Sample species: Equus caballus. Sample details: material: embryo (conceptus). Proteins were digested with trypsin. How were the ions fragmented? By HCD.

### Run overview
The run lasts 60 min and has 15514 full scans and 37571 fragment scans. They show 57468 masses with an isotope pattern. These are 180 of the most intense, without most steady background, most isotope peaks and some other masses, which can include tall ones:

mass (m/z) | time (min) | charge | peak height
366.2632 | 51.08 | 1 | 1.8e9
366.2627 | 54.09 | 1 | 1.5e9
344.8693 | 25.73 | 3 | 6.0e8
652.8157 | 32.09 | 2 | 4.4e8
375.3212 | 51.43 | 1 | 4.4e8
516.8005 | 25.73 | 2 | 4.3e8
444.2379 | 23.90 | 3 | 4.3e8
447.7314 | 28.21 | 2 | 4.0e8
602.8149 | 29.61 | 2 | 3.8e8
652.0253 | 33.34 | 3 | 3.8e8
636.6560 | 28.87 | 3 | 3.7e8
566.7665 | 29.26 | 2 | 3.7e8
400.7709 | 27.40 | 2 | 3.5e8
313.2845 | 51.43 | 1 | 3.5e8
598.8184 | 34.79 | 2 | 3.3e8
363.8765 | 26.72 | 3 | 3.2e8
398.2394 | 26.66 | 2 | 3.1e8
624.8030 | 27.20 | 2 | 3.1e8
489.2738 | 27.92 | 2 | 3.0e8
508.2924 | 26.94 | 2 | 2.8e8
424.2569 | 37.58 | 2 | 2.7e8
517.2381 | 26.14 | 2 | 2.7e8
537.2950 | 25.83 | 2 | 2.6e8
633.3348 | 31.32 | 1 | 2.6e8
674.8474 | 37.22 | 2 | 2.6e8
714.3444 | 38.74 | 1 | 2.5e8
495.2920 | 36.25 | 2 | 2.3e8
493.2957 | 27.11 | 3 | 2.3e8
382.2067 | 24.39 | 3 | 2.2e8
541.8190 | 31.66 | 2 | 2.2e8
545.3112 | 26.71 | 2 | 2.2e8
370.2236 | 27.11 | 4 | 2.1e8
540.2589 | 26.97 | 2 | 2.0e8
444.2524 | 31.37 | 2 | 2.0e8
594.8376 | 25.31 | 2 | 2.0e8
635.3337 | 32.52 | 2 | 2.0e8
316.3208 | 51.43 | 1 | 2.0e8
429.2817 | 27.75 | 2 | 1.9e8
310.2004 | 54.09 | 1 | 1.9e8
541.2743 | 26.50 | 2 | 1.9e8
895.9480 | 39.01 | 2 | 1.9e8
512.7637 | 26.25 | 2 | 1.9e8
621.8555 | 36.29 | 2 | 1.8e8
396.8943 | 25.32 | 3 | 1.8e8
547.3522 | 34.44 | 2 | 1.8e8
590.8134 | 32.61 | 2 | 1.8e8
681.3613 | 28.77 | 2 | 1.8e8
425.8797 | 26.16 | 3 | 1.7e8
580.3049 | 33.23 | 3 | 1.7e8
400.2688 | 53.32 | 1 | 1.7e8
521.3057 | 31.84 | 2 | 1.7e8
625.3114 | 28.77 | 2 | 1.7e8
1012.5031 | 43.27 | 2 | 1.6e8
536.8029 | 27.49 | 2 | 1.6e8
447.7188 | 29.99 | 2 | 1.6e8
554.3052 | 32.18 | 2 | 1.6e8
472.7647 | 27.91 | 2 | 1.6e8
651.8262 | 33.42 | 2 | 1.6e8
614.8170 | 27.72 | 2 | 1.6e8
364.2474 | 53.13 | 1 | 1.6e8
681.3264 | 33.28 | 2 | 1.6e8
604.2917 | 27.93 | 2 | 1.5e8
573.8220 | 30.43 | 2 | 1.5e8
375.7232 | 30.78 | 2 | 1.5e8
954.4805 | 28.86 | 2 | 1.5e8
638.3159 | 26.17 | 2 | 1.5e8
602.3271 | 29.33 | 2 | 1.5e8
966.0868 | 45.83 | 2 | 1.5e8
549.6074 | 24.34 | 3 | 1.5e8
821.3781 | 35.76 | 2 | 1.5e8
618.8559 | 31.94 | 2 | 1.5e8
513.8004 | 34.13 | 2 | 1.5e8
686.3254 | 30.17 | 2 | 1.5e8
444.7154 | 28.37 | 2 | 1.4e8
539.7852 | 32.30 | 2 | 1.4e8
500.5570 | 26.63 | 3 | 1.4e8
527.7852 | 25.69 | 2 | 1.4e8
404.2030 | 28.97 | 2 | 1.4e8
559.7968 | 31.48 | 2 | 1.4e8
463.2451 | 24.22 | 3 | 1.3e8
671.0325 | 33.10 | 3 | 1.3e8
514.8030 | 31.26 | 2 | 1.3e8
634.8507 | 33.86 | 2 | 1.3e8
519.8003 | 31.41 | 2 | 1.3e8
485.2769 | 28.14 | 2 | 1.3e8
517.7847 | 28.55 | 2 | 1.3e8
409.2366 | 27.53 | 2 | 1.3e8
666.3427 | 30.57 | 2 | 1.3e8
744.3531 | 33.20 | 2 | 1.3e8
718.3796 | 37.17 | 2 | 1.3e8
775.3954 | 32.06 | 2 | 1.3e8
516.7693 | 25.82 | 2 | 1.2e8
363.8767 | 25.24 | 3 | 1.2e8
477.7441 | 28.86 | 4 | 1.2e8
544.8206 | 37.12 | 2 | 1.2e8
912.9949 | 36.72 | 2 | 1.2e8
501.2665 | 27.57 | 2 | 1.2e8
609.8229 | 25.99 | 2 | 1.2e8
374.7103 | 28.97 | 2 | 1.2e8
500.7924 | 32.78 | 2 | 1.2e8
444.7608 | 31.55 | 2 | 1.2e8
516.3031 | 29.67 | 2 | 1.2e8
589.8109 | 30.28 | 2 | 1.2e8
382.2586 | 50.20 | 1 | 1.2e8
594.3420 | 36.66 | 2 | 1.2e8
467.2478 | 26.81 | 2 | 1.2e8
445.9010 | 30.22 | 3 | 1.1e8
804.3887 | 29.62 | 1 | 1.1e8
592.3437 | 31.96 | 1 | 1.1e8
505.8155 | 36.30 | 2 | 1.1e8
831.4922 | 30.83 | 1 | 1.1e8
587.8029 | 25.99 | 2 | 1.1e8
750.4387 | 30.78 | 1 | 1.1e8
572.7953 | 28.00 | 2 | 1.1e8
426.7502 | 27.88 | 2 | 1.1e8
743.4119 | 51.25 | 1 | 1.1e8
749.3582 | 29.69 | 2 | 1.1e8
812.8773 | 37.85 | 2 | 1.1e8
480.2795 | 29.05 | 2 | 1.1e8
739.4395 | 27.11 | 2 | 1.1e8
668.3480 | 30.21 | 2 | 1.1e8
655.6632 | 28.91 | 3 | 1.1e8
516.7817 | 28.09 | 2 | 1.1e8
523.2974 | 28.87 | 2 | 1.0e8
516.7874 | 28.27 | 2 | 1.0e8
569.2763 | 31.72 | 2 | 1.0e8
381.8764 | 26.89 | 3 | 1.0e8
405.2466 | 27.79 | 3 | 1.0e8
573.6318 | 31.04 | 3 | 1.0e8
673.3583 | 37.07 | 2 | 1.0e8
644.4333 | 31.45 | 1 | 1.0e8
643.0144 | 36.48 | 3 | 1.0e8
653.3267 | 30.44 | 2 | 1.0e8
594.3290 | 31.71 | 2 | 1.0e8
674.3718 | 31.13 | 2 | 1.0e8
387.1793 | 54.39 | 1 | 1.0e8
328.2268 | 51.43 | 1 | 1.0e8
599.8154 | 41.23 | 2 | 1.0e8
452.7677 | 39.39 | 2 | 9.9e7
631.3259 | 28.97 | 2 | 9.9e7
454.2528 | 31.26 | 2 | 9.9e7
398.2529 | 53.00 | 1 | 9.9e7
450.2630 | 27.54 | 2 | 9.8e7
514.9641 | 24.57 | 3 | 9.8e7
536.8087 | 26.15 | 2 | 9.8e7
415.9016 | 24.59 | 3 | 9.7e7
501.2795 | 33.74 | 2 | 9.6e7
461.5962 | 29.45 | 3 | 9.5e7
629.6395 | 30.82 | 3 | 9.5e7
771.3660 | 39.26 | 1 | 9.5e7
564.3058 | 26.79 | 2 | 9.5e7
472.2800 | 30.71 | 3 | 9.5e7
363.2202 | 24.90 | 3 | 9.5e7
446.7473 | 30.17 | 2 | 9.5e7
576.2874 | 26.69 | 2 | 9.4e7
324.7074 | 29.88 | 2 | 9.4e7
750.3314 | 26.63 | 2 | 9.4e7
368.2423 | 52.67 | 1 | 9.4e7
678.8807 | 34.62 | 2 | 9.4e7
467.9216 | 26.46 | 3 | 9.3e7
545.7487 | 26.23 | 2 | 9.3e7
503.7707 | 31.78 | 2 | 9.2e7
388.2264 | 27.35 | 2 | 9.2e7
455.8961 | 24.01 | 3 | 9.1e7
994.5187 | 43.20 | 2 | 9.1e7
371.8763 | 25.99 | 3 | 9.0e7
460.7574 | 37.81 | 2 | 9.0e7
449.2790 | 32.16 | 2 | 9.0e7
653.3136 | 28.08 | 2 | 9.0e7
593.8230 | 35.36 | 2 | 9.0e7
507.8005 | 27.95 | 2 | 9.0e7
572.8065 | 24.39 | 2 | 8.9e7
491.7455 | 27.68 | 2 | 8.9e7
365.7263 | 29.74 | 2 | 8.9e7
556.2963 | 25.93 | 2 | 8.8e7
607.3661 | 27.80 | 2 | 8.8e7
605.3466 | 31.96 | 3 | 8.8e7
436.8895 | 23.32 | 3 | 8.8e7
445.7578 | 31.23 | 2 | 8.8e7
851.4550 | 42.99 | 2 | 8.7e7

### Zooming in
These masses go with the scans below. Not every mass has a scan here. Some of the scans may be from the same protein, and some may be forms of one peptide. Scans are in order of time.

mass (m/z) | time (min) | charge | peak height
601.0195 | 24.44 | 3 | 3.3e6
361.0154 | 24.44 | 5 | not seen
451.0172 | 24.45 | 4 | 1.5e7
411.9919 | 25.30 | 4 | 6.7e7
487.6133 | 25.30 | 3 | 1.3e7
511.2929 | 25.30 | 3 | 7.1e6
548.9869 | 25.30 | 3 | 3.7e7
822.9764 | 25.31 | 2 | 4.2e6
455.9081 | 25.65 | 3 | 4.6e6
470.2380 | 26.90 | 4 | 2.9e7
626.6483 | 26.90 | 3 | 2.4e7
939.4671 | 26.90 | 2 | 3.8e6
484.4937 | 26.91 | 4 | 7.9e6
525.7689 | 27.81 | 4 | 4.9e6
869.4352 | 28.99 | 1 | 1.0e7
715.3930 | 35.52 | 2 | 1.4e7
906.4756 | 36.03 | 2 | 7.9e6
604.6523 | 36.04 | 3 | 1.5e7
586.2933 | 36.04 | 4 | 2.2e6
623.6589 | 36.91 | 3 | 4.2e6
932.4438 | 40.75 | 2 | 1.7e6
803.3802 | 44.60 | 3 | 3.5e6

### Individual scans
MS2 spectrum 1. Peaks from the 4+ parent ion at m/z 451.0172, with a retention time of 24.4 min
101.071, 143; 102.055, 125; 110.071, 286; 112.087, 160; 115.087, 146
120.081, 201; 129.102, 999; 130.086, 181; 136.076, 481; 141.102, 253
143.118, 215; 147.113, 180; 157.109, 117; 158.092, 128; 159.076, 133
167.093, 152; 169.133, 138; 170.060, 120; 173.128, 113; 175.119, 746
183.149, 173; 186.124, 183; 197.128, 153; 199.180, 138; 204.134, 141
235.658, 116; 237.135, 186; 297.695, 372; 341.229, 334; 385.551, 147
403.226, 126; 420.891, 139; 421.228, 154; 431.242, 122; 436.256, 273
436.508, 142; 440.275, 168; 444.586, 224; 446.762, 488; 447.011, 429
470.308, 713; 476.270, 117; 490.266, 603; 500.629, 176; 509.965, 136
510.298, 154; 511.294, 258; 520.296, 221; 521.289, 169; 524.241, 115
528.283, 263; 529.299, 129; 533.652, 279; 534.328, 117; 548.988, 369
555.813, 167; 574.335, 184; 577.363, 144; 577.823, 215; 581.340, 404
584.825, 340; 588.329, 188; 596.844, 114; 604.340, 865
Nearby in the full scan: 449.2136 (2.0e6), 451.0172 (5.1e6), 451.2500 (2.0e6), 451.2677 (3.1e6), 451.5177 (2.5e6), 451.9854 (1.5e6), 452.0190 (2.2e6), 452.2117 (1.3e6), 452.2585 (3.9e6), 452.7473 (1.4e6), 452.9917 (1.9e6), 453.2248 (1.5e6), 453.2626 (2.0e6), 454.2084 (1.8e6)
Interpreted peaks:
- 175.12: y1 +R
- 470.31: y4 +PVV
- 235.66: y4++
- 440.28: y8++
- 520.30: y9++ +C[Carbamidomethyl]
- 555.81: y10++ +A
- 604.34: y11++ +P
- 403.23: y11+++
- 511.29: y14+++ +APR
- 548.99: y15+++ +I
- 341.23: b3 +RIA
- 297.70: b5++ +PR
- 490.27: b9++
- 588.33: b11++ +PV
- 444.59: b12+++ +R
- 509.97: b14+++ +PV
- 157.11: y1-H2O
- 158.09: y1-NH3
- 446.76: precursor-NH3++++
- 169.13: int PV-CO
- 197.13: int PV
- 112.09: immonium R-NH3
- 447.01: precursor-NH3++++ isotope
- 510.30: b14+++ isotope
Proposed peptides: {"RIAPRPAC[Carbamidomethyl]GPVRPVVR": "99%"}
Source protein: 60S ribosomal protein L13 (RPL13, F6ZX61)

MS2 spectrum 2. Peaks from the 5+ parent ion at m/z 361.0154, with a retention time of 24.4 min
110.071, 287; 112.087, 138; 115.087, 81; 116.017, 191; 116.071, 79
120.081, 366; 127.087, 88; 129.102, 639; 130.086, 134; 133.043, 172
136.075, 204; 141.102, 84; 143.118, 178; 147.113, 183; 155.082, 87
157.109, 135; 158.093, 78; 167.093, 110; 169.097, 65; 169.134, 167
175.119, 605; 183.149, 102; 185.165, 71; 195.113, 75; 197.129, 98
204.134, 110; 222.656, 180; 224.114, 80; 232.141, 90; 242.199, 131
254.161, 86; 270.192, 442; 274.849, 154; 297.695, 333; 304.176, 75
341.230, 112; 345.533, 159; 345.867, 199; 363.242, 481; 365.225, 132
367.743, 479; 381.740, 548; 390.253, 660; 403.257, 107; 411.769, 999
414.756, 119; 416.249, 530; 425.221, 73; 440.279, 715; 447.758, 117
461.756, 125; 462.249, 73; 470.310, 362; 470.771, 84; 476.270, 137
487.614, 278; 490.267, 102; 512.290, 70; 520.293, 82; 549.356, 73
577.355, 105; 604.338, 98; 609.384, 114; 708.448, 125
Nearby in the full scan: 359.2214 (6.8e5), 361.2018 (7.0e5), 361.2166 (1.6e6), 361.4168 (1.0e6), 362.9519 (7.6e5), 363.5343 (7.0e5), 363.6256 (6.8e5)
The same neutral mass as scan 1, at another charge and at about the same time. Shared peaks include that scan's b3, b5++, b9++, y1, y4, y8++, y9++ and y11++.
Interpreted peaks:
- 175.12: y1 +R
- 470.31: y4 +PVV
- 363.24: y6++ +VR
- 411.77: y7++ +P
- 274.85: y7+++
- 440.28: y8++ +G
- 520.29: y9++ +C[Carbamidomethyl]
- 604.34: y11++ +PA
- 487.61: y13+++ +PR
- 270.19: b2 +RI
- 341.23: b3 +A
- 297.70: b5++ +PR
- 381.74: b7++ +PA
- 461.76: b8++ +C[Carbamidomethyl]
- 490.27: b9++ +G
- 157.11: y1-H2O
- 158.09: y1-NH3
- 609.38: y5-NH3
- 708.45: y6-NH3
- 403.26: y7-NH3++
- 127.09: b2-NH3++
- 577.36: b5-NH3
- 242.20: a2
- 141.10: int AP-CO
- 155.08: int GP
- 169.10: int AP
- 169.13: int PV-CO
- 197.13: int PV
- 254.16: int PR
- 112.09: immonium R-NH3
- 133.04: immonium C(cam)
Proposed peptides: {"RIAPRPAC[Carbamidomethyl]GPVRPVVR": "99%"}
Source protein: 60S ribosomal protein L13 (RPL13, F6ZX61)

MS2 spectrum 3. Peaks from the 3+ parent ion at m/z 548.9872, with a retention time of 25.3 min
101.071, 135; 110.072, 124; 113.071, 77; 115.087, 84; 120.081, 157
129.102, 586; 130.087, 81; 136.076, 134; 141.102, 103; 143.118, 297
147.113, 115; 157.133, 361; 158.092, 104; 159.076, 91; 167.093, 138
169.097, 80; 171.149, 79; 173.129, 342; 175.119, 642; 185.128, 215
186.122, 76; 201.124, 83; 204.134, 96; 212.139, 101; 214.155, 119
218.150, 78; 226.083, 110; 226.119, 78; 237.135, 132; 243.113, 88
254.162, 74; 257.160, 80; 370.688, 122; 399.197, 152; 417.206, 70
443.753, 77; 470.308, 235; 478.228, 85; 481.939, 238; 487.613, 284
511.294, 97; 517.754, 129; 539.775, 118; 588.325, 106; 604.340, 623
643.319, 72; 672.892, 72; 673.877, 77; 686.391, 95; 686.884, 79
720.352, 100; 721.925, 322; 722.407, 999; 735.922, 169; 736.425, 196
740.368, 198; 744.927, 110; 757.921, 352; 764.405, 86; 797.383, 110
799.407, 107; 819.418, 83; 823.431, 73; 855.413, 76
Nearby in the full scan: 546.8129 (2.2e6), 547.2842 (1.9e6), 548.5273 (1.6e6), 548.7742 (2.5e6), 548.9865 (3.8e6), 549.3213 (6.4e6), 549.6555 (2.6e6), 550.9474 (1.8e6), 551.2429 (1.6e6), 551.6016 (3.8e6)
Relative to scan 1, the neutral mass is about 156.10 Da lighter. Shared peaks include scan 1's y1, y4, y11++ and y14+++. Moved by the same mass: that scan's b3 to 185.13 (b2 here).
Interpreted peaks:
- 175.12: y1 +R
- 470.31: y4 +PVV
- 604.34: y11++
- 487.61: y13+++ +PR
- 511.29: y14+++ +A
- 185.13: b2 +IA
- 823.43: b8
- 588.33: b11++ +PVR
- 686.39: b13++ +PV
- 735.92: b14++ +V
- 158.09: y1-NH3
- 257.16: y2-NH3
- 673.88: y12-NH3++
- 722.41: y13-NH3++
- 757.92: y14-NH3++
- 157.13: a2
- 736.43: b14++ isotope
Proposed peptides: {"IAPRPAC[Carbamidomethyl]GPVRPVVR": "90%"}
Source protein: 60S ribosomal protein L13 (RPL13, F6ZX61)

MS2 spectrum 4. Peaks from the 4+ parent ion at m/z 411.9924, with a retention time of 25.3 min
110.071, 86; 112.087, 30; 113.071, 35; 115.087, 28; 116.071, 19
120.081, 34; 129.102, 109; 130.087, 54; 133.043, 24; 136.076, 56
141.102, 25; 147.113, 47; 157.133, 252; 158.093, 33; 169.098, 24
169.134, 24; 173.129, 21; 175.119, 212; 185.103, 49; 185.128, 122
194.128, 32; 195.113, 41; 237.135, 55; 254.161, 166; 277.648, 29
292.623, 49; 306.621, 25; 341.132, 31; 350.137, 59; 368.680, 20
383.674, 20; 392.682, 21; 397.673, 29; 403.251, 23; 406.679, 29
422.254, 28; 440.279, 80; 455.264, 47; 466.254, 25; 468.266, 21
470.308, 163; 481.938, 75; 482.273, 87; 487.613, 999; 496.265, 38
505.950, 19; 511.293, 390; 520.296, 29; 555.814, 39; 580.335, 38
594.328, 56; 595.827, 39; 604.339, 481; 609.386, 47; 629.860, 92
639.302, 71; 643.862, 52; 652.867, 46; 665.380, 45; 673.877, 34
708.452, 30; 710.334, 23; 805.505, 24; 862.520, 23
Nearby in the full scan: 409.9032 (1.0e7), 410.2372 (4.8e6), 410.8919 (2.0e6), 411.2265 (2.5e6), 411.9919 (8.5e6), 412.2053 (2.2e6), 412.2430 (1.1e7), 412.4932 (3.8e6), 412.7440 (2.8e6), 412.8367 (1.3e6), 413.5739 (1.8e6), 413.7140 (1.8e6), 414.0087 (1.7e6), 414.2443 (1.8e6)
Same neutral mass as scan 3, at another charge and at about the same time. Shared peaks include scan 3's b2, y1, y4, y11++, y13+++ and y14+++.
Interpreted peaks:
- 175.12: y1 +R
- 470.31: y4 +PVV
- 440.28: y8++
- 520.30: y9++ +C[Carbamidomethyl]
- 555.81: y10++ +A
- 604.34: y11++ +P
- 455.26: y12+++ +R
- 487.61: y13+++ +P
- 511.29: y14+++ +A
- 185.13: b2 +IA
- 158.09: y1-NH3
- 609.39: y5-NH3
- 708.45: y6-NH3
- 805.51: y7-NH3
- 862.52: y8-NH3
- 595.83: y11-NH3++
- 673.88: y12-NH3++
- 157.13: a2
- 141.10: int AP-CO
- 169.10: int AP
- 254.16: int PR
- 639.30: int PRPAC[Carbamidomethyl]G
- 112.09: immonium R-NH3
- 133.04: immonium C(cam)
Proposed peptides: {"IAPRPAC[Carbamidomethyl]GPVRPVVR": "99%"}
Source protein: 60S ribosomal protein L13 (RPL13, F6ZX61)

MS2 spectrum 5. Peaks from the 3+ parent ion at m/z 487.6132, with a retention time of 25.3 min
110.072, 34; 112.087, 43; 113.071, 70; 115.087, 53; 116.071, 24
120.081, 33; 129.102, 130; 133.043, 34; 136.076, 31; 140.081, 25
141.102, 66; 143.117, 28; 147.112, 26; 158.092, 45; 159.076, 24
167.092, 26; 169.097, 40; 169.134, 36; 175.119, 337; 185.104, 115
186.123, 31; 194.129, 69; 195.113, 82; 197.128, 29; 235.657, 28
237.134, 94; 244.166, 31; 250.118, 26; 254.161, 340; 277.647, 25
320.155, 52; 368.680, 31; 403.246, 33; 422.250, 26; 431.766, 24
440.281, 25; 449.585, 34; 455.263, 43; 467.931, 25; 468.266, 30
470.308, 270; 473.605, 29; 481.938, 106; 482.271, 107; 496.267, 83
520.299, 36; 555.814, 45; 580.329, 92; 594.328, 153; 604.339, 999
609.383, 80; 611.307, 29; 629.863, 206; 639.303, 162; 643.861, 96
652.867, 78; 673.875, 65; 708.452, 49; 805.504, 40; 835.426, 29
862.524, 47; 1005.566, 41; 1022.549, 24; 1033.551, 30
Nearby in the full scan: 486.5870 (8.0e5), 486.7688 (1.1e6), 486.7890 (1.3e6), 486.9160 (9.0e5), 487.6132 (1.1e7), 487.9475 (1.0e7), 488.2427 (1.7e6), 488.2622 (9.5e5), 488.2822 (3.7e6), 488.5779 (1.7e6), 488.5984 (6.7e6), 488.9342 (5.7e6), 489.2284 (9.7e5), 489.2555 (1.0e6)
Compared with scan 3, the neutral mass is about 184.12 Da lighter. The two peak together, so the shorter may have broken off the longer in the ion source. Recurring here: that scan's y1, y4 and y11++. Shifted by that mass, divided by the ion's charge: scan 3's b8 to 639.30 (b6 here), b11++ to 496.27 (b9++ here), b13++ to 594.33 (b11++ here), b14++ to 643.86 (b12++ here).
Interpreted peaks:
- 175.12: y1 +R
- 470.31: y4 +PVV
- 235.66: y4++
- 440.28: y8++
- 520.30: y9++ +C[Carbamidomethyl]
- 555.81: y10++ +A
- 604.34: y11++ +P
- 455.26: y12+++ +R
- 254.16: b2 +PR
- 422.25: b4 +PA
- 639.30: b6 +C[Carbamidomethyl]G
- 320.16: b6++
- 368.68: b7++ +P
- 835.43: b8 +V
- 496.27: b9++ +R
- 594.33: b11++ +PV
- 643.86: b12++ +V
- 158.09: y1-NH3
- 609.38: y5-NH3
- 708.45: y6-NH3
- 805.50: y7-NH3
- 862.52: y8-NH3
- 431.77: y8-NH3++
- 1022.55: y9-NH3
- 673.88: y12-NH3++
- 237.13: b2-NH3
- 611.31: a6
- 481.94: precursor-NH3+++
- 141.10: int PA-CO
- 169.10: int PA
- 169.13: int PV-CO
- 197.13: int PV
- 112.09: immonium R-NH3
- 133.04: immonium C(cam)
- 482.27: precursor-NH3+++ isotope
Proposed peptides: {"PRPAC[Carbamidomethyl]GPVRPVVR": "99%"}
Source protein: 60S ribosomal protein L13 (RPL13, F6ZX61)

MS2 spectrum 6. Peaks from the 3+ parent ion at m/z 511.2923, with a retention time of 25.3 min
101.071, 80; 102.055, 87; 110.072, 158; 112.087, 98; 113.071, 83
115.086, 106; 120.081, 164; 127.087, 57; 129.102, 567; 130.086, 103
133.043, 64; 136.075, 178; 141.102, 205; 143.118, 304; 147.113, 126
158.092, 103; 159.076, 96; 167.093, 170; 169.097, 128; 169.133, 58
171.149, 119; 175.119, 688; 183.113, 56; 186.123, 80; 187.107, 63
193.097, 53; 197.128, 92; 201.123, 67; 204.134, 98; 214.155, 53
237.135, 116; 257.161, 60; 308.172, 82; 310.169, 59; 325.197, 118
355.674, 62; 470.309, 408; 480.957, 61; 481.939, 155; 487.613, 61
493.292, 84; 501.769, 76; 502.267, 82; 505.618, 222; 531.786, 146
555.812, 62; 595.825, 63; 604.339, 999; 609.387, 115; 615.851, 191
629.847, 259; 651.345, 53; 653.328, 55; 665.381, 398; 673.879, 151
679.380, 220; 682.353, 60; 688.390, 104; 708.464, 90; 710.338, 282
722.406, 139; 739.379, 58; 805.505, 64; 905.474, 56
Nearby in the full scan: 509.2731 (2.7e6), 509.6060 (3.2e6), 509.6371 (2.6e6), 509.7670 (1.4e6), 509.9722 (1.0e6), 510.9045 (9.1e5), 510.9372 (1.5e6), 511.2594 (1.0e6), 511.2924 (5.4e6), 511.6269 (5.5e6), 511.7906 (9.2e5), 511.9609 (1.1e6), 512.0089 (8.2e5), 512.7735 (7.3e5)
Relative to scan 5, this peptide measures about 71.04 Da heavier. The two peak together, so the shorter may have broken off the longer in the ion source. Recurring here: scan 5's y1, y4, y10++ and y11++. Moved by the same mass, divided by the ion's charge: that scan's b2 to 325.20 (b3 here), b4 to 493.29 (b5 here), b6 to 710.34 (b7 here), b6++ to 355.67 (b7++ here), b9++ to 531.79 (b10++ here).
Interpreted peaks:
- 175.12: y1 +R
- 470.31: y4 +PVV
- 555.81: y10++
- 604.34: y11++ +P
- 487.61: y13+++ +PR
- 169.10: b2 +AP
- 325.20: b3 +R
- 493.29: b5 +PA
- 653.33: b6 +C[Carbamidomethyl]
- 710.34: b7 +G
- 355.67: b7++
- 531.79: b10++ +PVR
- 629.85: b12++ +PV
- 679.38: b13++ +V
- 158.09: y1-NH3
- 257.16: y2-NH3
- 609.39: y5-NH3
- 708.46: y6-NH3
- 805.51: y7-NH3
- 595.83: y11-NH3++
- 673.88: y12-NH3++
- 722.41: y13-NH3++
- 308.17: b3-NH3
- 141.10: a2
- 505.62: precursor-NH3+++
- 169.13: int PV-CO
- 197.13: int PV
- 112.09: immonium R-NH3
- 133.04: immonium C(cam)
Proposed peptides: {"APRPAC[Carbamidomethyl]GPVRPVVR": "99%"}
Source protein: 60S ribosomal protein L13 (RPL13, F6ZX61)

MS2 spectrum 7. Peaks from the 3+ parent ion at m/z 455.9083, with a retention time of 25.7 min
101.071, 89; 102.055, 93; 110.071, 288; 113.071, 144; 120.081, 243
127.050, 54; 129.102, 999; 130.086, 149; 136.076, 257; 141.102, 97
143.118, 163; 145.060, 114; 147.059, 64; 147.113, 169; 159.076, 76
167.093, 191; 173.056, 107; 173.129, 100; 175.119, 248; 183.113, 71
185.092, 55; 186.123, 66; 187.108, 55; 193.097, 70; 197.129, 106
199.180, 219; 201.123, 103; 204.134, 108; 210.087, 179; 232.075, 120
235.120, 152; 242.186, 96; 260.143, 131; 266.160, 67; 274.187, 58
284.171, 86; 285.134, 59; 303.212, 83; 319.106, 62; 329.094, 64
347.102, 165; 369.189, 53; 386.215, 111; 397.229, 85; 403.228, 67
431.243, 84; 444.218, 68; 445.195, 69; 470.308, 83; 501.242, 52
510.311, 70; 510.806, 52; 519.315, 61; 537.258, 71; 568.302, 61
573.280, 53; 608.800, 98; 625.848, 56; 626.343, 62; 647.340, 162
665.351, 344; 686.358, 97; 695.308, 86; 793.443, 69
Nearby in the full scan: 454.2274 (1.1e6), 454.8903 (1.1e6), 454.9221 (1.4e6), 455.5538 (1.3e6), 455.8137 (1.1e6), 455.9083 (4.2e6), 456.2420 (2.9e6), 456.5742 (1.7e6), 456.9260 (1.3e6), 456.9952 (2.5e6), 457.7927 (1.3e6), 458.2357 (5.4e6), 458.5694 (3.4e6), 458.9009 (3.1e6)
Interpreted peaks:
- 147.11: y1 +K
- 284.17: y2 +H
- 431.24: y3 +F
- 568.30: y4 +H
- 665.35: y5 +P
- 793.44: y6 +K
- 397.23: y6++
- 510.31: y8++ +IL
- 347.10: b3 +[Formyl]-NGM[Oxidation]
- 573.28: b5 +IL
- 129.10: y1-H2O
- 130.09: y1-NH3
- 266.16: y2-H2O
- 329.09: b3-H2O
- 319.11: a3
- 110.07: immonium H
- 120.08: immonium F
Proposed peptides: {"[Formyl]-NGM[Oxidation]ILKPHFHK": "85%"}
Source protein: 60S ribosomal protein L13 (RPL13, F6ZX61)

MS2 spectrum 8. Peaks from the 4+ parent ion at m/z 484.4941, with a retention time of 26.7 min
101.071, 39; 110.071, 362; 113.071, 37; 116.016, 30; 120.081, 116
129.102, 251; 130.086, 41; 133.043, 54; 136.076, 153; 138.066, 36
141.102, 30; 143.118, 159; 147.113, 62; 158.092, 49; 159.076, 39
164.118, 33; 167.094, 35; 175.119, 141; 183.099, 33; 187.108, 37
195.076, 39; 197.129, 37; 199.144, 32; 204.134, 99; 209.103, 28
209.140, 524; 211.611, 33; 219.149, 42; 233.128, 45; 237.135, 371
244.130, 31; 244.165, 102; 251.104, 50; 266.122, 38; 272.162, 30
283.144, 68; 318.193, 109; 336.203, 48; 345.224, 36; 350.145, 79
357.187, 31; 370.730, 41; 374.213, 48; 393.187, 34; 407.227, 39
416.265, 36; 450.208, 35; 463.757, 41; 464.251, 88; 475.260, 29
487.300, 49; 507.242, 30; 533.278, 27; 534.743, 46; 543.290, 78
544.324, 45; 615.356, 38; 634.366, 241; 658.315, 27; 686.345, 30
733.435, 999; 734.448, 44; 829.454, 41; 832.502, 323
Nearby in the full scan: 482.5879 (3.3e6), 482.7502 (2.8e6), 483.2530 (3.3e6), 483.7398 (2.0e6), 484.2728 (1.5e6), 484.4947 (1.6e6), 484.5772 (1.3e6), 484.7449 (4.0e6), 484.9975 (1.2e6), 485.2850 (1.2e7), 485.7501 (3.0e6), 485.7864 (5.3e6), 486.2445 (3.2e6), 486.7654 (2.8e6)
Interpreted peaks: none made
Proposed peptides: none found

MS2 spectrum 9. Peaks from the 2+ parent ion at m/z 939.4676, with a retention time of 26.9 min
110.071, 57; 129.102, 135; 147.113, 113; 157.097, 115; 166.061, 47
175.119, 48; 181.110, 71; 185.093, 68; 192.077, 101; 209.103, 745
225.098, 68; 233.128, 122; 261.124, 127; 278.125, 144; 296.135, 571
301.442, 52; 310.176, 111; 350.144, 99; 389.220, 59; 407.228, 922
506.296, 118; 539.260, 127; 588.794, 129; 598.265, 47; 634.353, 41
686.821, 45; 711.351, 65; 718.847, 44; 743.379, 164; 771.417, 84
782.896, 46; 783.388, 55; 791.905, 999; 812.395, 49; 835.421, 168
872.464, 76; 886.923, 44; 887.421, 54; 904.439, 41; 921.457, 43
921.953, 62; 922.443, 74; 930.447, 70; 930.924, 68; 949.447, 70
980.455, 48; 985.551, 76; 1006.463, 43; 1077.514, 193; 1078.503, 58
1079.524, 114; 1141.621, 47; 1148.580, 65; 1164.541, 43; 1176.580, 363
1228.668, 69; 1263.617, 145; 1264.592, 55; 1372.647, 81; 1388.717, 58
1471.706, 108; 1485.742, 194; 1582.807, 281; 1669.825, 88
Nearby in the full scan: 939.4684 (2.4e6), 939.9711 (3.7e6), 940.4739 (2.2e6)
Interpreted peaks:
- 147.11: y1 +K
- 310.18: y2 +Y
- 407.23: y3 +P
- 506.30: y4 +V
- 634.35: y5 +Q
- 771.42: y6 +H
- 872.46: y7 +T
- 985.55: y8 +L
- 1141.62: y10 +GV
- 1228.67: y11 +S
- 1388.72: y12 +C[Carbamidomethyl]
- 1485.74: y13 +P
- 743.38: y13++
- 1582.81: y14 +P
- 791.91: y14++
- 1669.83: y15 +S
- 835.42: y15++
- 209.10: b2 +AH
- 296.14: b3 +S
- 1006.46: b10
- 1372.65: b13 +THQ
- 686.82: b13++
- 1471.71: b14 +V
- 129.10: y1-H2O
- 389.22: y3-H2O
- 782.90: y14-H2O++
- 783.39: y14-NH3++
- 278.13: b3-H2O
- 181.11: a2
- 157.10: int GV
- 185.09: int SP
- 225.10: int HS
- 233.13: int PY-CO
- 261.12: int PY
- 598.27: int PPC[Carbamidomethyl]SGV
- 110.07: immonium H
Proposed peptides: {"AHSPPC[Carbamidomethyl]SGVLTHQVPYK": "99%"}
Source protein: Di-N-acetylchitobiase (CTBS, F6TSN2)

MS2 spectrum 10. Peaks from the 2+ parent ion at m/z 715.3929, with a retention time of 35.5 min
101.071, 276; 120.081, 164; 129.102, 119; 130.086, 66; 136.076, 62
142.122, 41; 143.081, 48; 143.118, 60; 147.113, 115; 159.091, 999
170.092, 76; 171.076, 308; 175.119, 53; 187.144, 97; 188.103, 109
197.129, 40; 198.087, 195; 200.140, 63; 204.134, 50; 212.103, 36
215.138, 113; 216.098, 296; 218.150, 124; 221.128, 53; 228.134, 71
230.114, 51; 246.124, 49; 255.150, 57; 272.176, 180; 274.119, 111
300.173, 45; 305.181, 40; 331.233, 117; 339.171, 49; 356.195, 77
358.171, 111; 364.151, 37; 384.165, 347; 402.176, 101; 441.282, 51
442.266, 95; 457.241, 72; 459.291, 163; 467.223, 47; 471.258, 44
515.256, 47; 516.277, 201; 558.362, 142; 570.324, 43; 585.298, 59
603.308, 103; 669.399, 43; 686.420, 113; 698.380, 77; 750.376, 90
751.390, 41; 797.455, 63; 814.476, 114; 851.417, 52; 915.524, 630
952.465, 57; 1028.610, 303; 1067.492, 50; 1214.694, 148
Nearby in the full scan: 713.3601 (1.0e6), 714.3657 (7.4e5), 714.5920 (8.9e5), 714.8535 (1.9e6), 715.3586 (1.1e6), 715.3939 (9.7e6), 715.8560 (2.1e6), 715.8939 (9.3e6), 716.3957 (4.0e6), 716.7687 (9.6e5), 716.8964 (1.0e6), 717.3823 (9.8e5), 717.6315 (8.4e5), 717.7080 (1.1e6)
Interpreted peaks:
- 147.11: y1 +K
- 218.15: y2 +A
- 331.23: y3 +L
- 459.29: y4 +Q
- 558.36: y5 +V
- 686.42: y6 +Q
- 814.48: y7 +Q
- 915.52: y8 +T
- 1028.61: y9 +I
- 1214.69: y10 +W
- 216.10: b2 +[Carbamidomethyl]-AS
- 402.18: b3 +W
- 515.26: b4 +I
- 129.10: y1-H2O
- 130.09: y1-NH3
- 200.14: y2-H2O
- 441.28: y4-H2O
- 442.27: y4-NH3
- 669.40: y6-NH3
- 797.46: y7-NH3
- 198.09: b2-H2O
- 384.17: b3-H2O
- 101.07: a1
- 188.10: a2
- 187.14: int IT-CO
- 197.13: int IT-H2O
- 212.10: int TQ-H2O
- 215.14: int IT
- 228.13: int QV
- 230.11: int TQ
- 246.12: int SW-CO
- 272.18: int WI-CO
- 274.12: int SW
- 300.17: int WI
- 356.20: int QQV
- 358.17: int TQQ
- 457.24: int TQQV
- 471.26: int ITQQ
- 159.09: immonium W
Proposed peptides: {"[Carbamidomethyl]-ASWITQQVQLAK": "70%"}
Source protein: Di-N-acetylchitobiase (CTBS, F6TSN2), if the peptide is right

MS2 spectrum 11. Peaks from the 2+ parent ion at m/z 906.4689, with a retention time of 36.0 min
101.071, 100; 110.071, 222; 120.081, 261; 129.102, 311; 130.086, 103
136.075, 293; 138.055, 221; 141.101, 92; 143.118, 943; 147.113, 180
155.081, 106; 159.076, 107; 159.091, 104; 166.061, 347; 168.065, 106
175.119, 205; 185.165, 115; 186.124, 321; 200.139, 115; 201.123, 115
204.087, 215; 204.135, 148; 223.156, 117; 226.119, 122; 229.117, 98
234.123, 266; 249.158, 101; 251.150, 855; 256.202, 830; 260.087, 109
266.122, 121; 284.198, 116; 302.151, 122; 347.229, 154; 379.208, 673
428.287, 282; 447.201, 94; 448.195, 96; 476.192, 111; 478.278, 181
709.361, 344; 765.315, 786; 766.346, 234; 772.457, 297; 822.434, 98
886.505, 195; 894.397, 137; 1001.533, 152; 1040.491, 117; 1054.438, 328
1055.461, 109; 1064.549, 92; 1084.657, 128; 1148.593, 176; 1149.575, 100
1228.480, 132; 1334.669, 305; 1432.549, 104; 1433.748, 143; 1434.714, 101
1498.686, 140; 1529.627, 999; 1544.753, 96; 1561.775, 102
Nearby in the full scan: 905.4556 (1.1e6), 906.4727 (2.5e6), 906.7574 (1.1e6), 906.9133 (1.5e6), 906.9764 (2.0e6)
Interpreted peaks:
- 147.11: y1 +K
- 347.23: y3 +SL
- 772.46: y7
- 886.51: y8 +N
- 1001.53: y9 +D
- 1148.59: y10 +F
- 1334.67: y11 +W
- 1433.75: y12 +V
- 251.15: b2 +IH
- 379.21: b3 +Q
- 478.28: b4 +V
- 1040.49: b8
- 129.10: y1-H2O
- 130.09: y1-NH3
- 223.16: a2
- 101.07: immonium Q
- 110.07: immonium H
- 120.08: immonium F
- 159.09: immonium W
Proposed peptides: {"IHQVWFDNPQSISLK": "90%"}
Source protein: Di-N-acetylchitobiase (CTBS, F6TSN2)

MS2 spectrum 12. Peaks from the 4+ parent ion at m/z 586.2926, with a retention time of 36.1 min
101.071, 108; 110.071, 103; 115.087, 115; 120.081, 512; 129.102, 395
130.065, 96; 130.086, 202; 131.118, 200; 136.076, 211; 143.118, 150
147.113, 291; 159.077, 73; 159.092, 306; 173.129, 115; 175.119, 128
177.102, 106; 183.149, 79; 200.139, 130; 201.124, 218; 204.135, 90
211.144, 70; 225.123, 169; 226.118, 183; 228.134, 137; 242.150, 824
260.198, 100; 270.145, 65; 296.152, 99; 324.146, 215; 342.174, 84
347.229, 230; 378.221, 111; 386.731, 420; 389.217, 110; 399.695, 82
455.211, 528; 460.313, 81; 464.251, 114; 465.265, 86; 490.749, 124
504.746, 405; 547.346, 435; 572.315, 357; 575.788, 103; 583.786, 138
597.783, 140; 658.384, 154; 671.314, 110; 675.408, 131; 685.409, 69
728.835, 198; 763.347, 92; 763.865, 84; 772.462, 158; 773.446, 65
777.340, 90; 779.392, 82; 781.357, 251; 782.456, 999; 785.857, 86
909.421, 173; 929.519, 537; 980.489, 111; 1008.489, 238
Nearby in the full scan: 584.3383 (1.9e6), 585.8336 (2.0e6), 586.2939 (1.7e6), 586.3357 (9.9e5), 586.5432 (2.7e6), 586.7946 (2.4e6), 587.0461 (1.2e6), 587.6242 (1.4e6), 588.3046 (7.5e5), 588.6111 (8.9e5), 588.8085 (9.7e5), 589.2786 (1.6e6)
Compared with scan 11, the neutral mass is about 530.22 Da heavier. Shared peaks include scan 11's y1, y3 and y7. Moved by the same mass: that scan's b2 to 781.36 (b7 here), b3 to 909.42 (b8 here), b4 to 1008.49 (b9 here).
Interpreted peaks:
- 147.11: y1 +K
- 260.20: y2 +L
- 347.23: y3 +S
- 460.31: y4 +I
- 547.35: y5 +S
- 675.41: y6 +Q
- 772.46: y7 +P
- 386.73: y7++
- 781.36: b7
- 909.42: b8 +Q
- 455.21: b8++
- 1008.49: b9 +V
- 504.75: b9++
- 597.78: b10++ +W
- 671.31: b11++ +F
- 728.84: b12++ +D
- 785.86: b13++ +N
- 129.10: y1-H2O
- 130.09: y1-NH3
- 658.38: y6-NH3
- 378.22: y7-NH3++
- 763.35: b7-H2O
- 777.34: b13-NH3++
- 980.49: a9
- 173.13: int SI-CO
- 200.14: int QV-CO
- 201.12: int SI
- 226.12: int PQ
- 228.13: int QV
- 101.07: immonium Q
- 110.07: immonium H
- 120.08: immonium F
- 159.09: immonium W
Proposed peptides: {"DSDGRIHQVWFDNPQSISLK": "99%"}
Source protein: Di-N-acetylchitobiase (CTBS, F6TSN2)

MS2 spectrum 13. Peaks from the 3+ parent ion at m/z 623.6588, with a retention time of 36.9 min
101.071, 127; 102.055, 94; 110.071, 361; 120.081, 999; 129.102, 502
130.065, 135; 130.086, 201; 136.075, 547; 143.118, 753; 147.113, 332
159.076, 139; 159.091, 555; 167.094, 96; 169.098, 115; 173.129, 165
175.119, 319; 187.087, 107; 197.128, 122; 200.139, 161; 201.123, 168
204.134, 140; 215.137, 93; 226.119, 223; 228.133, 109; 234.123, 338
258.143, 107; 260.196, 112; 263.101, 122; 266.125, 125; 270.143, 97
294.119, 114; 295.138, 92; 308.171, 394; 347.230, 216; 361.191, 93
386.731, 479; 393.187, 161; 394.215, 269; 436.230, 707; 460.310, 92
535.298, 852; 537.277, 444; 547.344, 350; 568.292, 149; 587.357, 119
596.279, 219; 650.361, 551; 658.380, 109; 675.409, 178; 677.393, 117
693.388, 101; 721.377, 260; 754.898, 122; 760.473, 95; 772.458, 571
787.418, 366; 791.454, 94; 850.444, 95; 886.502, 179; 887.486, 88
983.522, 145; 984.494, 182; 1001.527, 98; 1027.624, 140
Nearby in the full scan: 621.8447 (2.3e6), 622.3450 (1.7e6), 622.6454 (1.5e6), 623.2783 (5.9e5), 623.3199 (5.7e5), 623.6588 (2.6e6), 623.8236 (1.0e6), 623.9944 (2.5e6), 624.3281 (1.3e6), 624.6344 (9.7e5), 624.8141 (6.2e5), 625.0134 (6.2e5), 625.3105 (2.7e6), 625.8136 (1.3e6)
Compared with scan 11, this peptide measures about 57.03 Da heavier. The peaks in common include that scan's y1, y3, y7, y8 and y9. Moved by the same mass: that scan's b3 to 436.23, b4 to 535.30.
Interpreted peaks:
- 147.11: y1 +K
- 260.20: y2 +L
- 347.23: y3 +S
- 460.31: y4 +I
- 547.34: y5 +S
- 675.41: y6 +Q
- 772.46: y7 +P
- 386.73: y7++
- 886.50: y8 +N
- 1001.53: y9 +D
- 308.17: b2 +[Carbamidomethyl]-IH
- 436.23: b3 +Q
- 535.30: b4 +V
- 721.38: b5 +W
- 361.19: b5++
- 129.10: y1-H2O
- 130.09: y1-NH3
- 658.38: y6-NH3
- 983.52: y9-H2O
- 984.49: y9-NH3
- 143.12: a1
- 173.13: int SI-CO
- 200.14: int QV-CO
- 201.12: int SI
- 226.12: int PQ
- 228.13: int QV
- 263.10: int FD
- 266.13: int HQ
- 101.07: immonium Q
- 110.07: immonium H
- 120.08: immonium F
- 159.09: immonium W
Proposed peptides: {"[Carbamidomethyl]-IHQVWFDNPQSISLK": "50%", "IH[Carbamidomethyl]QVWFDNPQSISLK": "20%"}
The site of the modification is ambiguous.
Source protein: Di-N-acetylchitobiase (CTBS, F6TSN2), if the peptide is right

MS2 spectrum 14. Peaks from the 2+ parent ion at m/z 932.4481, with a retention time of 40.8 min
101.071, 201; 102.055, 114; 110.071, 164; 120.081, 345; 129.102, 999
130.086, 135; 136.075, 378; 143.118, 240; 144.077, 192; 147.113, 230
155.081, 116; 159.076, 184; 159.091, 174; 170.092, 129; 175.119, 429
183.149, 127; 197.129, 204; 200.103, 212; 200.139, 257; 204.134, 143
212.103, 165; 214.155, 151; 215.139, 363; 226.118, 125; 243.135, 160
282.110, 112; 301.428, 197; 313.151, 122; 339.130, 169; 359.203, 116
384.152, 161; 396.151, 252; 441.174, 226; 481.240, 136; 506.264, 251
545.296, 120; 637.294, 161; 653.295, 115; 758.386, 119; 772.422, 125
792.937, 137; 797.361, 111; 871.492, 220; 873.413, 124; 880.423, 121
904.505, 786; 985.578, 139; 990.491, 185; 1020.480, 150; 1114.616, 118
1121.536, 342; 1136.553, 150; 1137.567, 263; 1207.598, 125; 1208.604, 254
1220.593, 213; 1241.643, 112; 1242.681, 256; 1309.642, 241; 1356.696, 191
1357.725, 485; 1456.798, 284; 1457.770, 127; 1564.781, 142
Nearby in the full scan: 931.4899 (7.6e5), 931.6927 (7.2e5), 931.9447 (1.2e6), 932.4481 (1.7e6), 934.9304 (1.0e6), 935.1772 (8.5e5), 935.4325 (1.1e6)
Interpreted peaks:
- 175.12: y1 +R
- 359.20: y3 +SP
- 758.39: y6 +VNW
- 873.41: y7 +D
- 1020.48: y8 +F
- 1121.54: y9 +T
- 1220.59: y10 +V
- 243.14: b2 +EI
- 102.06: a1
- 215.14: a2
- 101.07: immonium Q
- 120.08: immonium F
- 159.09: immonium W
Proposed peptides: {"EIEGSQVTFDVNWSPR": "99%"}
Source protein: Di-N-acetylchitobiase (CTBS, F6TSN2)

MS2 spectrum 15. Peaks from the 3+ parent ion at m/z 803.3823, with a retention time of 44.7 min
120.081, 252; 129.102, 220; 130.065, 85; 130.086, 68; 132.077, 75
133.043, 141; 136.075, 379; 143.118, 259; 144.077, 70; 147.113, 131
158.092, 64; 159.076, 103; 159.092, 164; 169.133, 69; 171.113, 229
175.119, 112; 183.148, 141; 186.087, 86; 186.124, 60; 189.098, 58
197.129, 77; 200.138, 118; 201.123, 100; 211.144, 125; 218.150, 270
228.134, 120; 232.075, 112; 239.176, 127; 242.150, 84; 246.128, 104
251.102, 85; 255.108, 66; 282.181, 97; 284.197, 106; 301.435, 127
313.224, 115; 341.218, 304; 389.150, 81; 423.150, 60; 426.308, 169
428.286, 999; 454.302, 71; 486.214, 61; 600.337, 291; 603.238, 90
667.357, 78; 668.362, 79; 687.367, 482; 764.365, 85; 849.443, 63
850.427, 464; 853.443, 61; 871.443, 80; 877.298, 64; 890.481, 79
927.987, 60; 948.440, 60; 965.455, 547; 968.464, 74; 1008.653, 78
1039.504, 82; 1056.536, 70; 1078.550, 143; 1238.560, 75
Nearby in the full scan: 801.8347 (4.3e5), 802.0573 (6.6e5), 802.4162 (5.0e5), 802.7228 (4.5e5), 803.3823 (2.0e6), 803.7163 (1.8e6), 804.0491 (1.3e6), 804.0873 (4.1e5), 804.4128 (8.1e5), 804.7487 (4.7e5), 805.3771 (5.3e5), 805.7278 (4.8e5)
Interpreted peaks: none made
Proposed peptides: unidentified

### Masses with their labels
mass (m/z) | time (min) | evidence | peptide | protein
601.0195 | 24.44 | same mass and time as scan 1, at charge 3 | RIAPRPAC[Carbamidomethyl]GPVRPVVR | RPL13
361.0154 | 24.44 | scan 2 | RIAPRPAC[Carbamidomethyl]GPVRPVVR | RPL13
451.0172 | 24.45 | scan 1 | RIAPRPAC[Carbamidomethyl]GPVRPVVR | RPL13
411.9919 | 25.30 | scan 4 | IAPRPAC[Carbamidomethyl]GPVRPVVR | RPL13
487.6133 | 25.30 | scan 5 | PRPAC[Carbamidomethyl]GPVRPVVR | RPL13
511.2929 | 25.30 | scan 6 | APRPAC[Carbamidomethyl]GPVRPVVR | RPL13
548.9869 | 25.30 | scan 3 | IAPRPAC[Carbamidomethyl]GPVRPVVR | RPL13
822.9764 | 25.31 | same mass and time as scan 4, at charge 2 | IAPRPAC[Carbamidomethyl]GPVRPVVR | RPL13
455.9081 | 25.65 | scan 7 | [Formyl]-NGM[Oxidation]ILKPHFHK | RPL13
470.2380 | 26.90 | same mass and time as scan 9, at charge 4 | AHSPPC[Carbamidomethyl]SGVLTHQVPYK | CTBS
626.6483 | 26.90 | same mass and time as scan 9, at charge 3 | AHSPPC[Carbamidomethyl]SGVLTHQVPYK | CTBS
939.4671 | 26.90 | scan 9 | AHSPPC[Carbamidomethyl]SGVLTHQVPYK | CTBS
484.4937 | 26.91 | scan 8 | not assigned | -
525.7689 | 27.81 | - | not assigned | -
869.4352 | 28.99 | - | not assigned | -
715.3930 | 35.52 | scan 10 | [Carbamidomethyl]-ASWITQQVQLAK (uncertain) | CTBS, if the peptide is right
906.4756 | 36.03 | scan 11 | IHQVWFDNPQSISLK | CTBS
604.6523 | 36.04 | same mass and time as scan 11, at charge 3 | IHQVWFDNPQSISLK | CTBS
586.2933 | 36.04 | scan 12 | DSDGRIHQVWFDNPQSISLK | CTBS
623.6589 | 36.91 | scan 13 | [Carbamidomethyl]-IHQVWFDNPQSISLK (uncertain) | CTBS, if the peptide is right
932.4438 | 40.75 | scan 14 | EIEGSQVTFDVNWSPR | CTBS
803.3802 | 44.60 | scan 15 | not assigned | -

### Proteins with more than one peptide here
- Scans 1, 2, 3, 4, 5, 6 and 7: 5 peptides of 60S ribosomal protein L13 (RPL13, F6ZX61). These scans cover residues 6-16 and 45-60 of its 211 residues.
- Scans 9, 11, 12 and 14: 4 peptides of Di-N-acetylchitobiase (CTBS, F6TSN2). These scans cover residues 169-184, 272-288 and 316-335 of its 378 residues. Scans 10 and 13 may belong here too.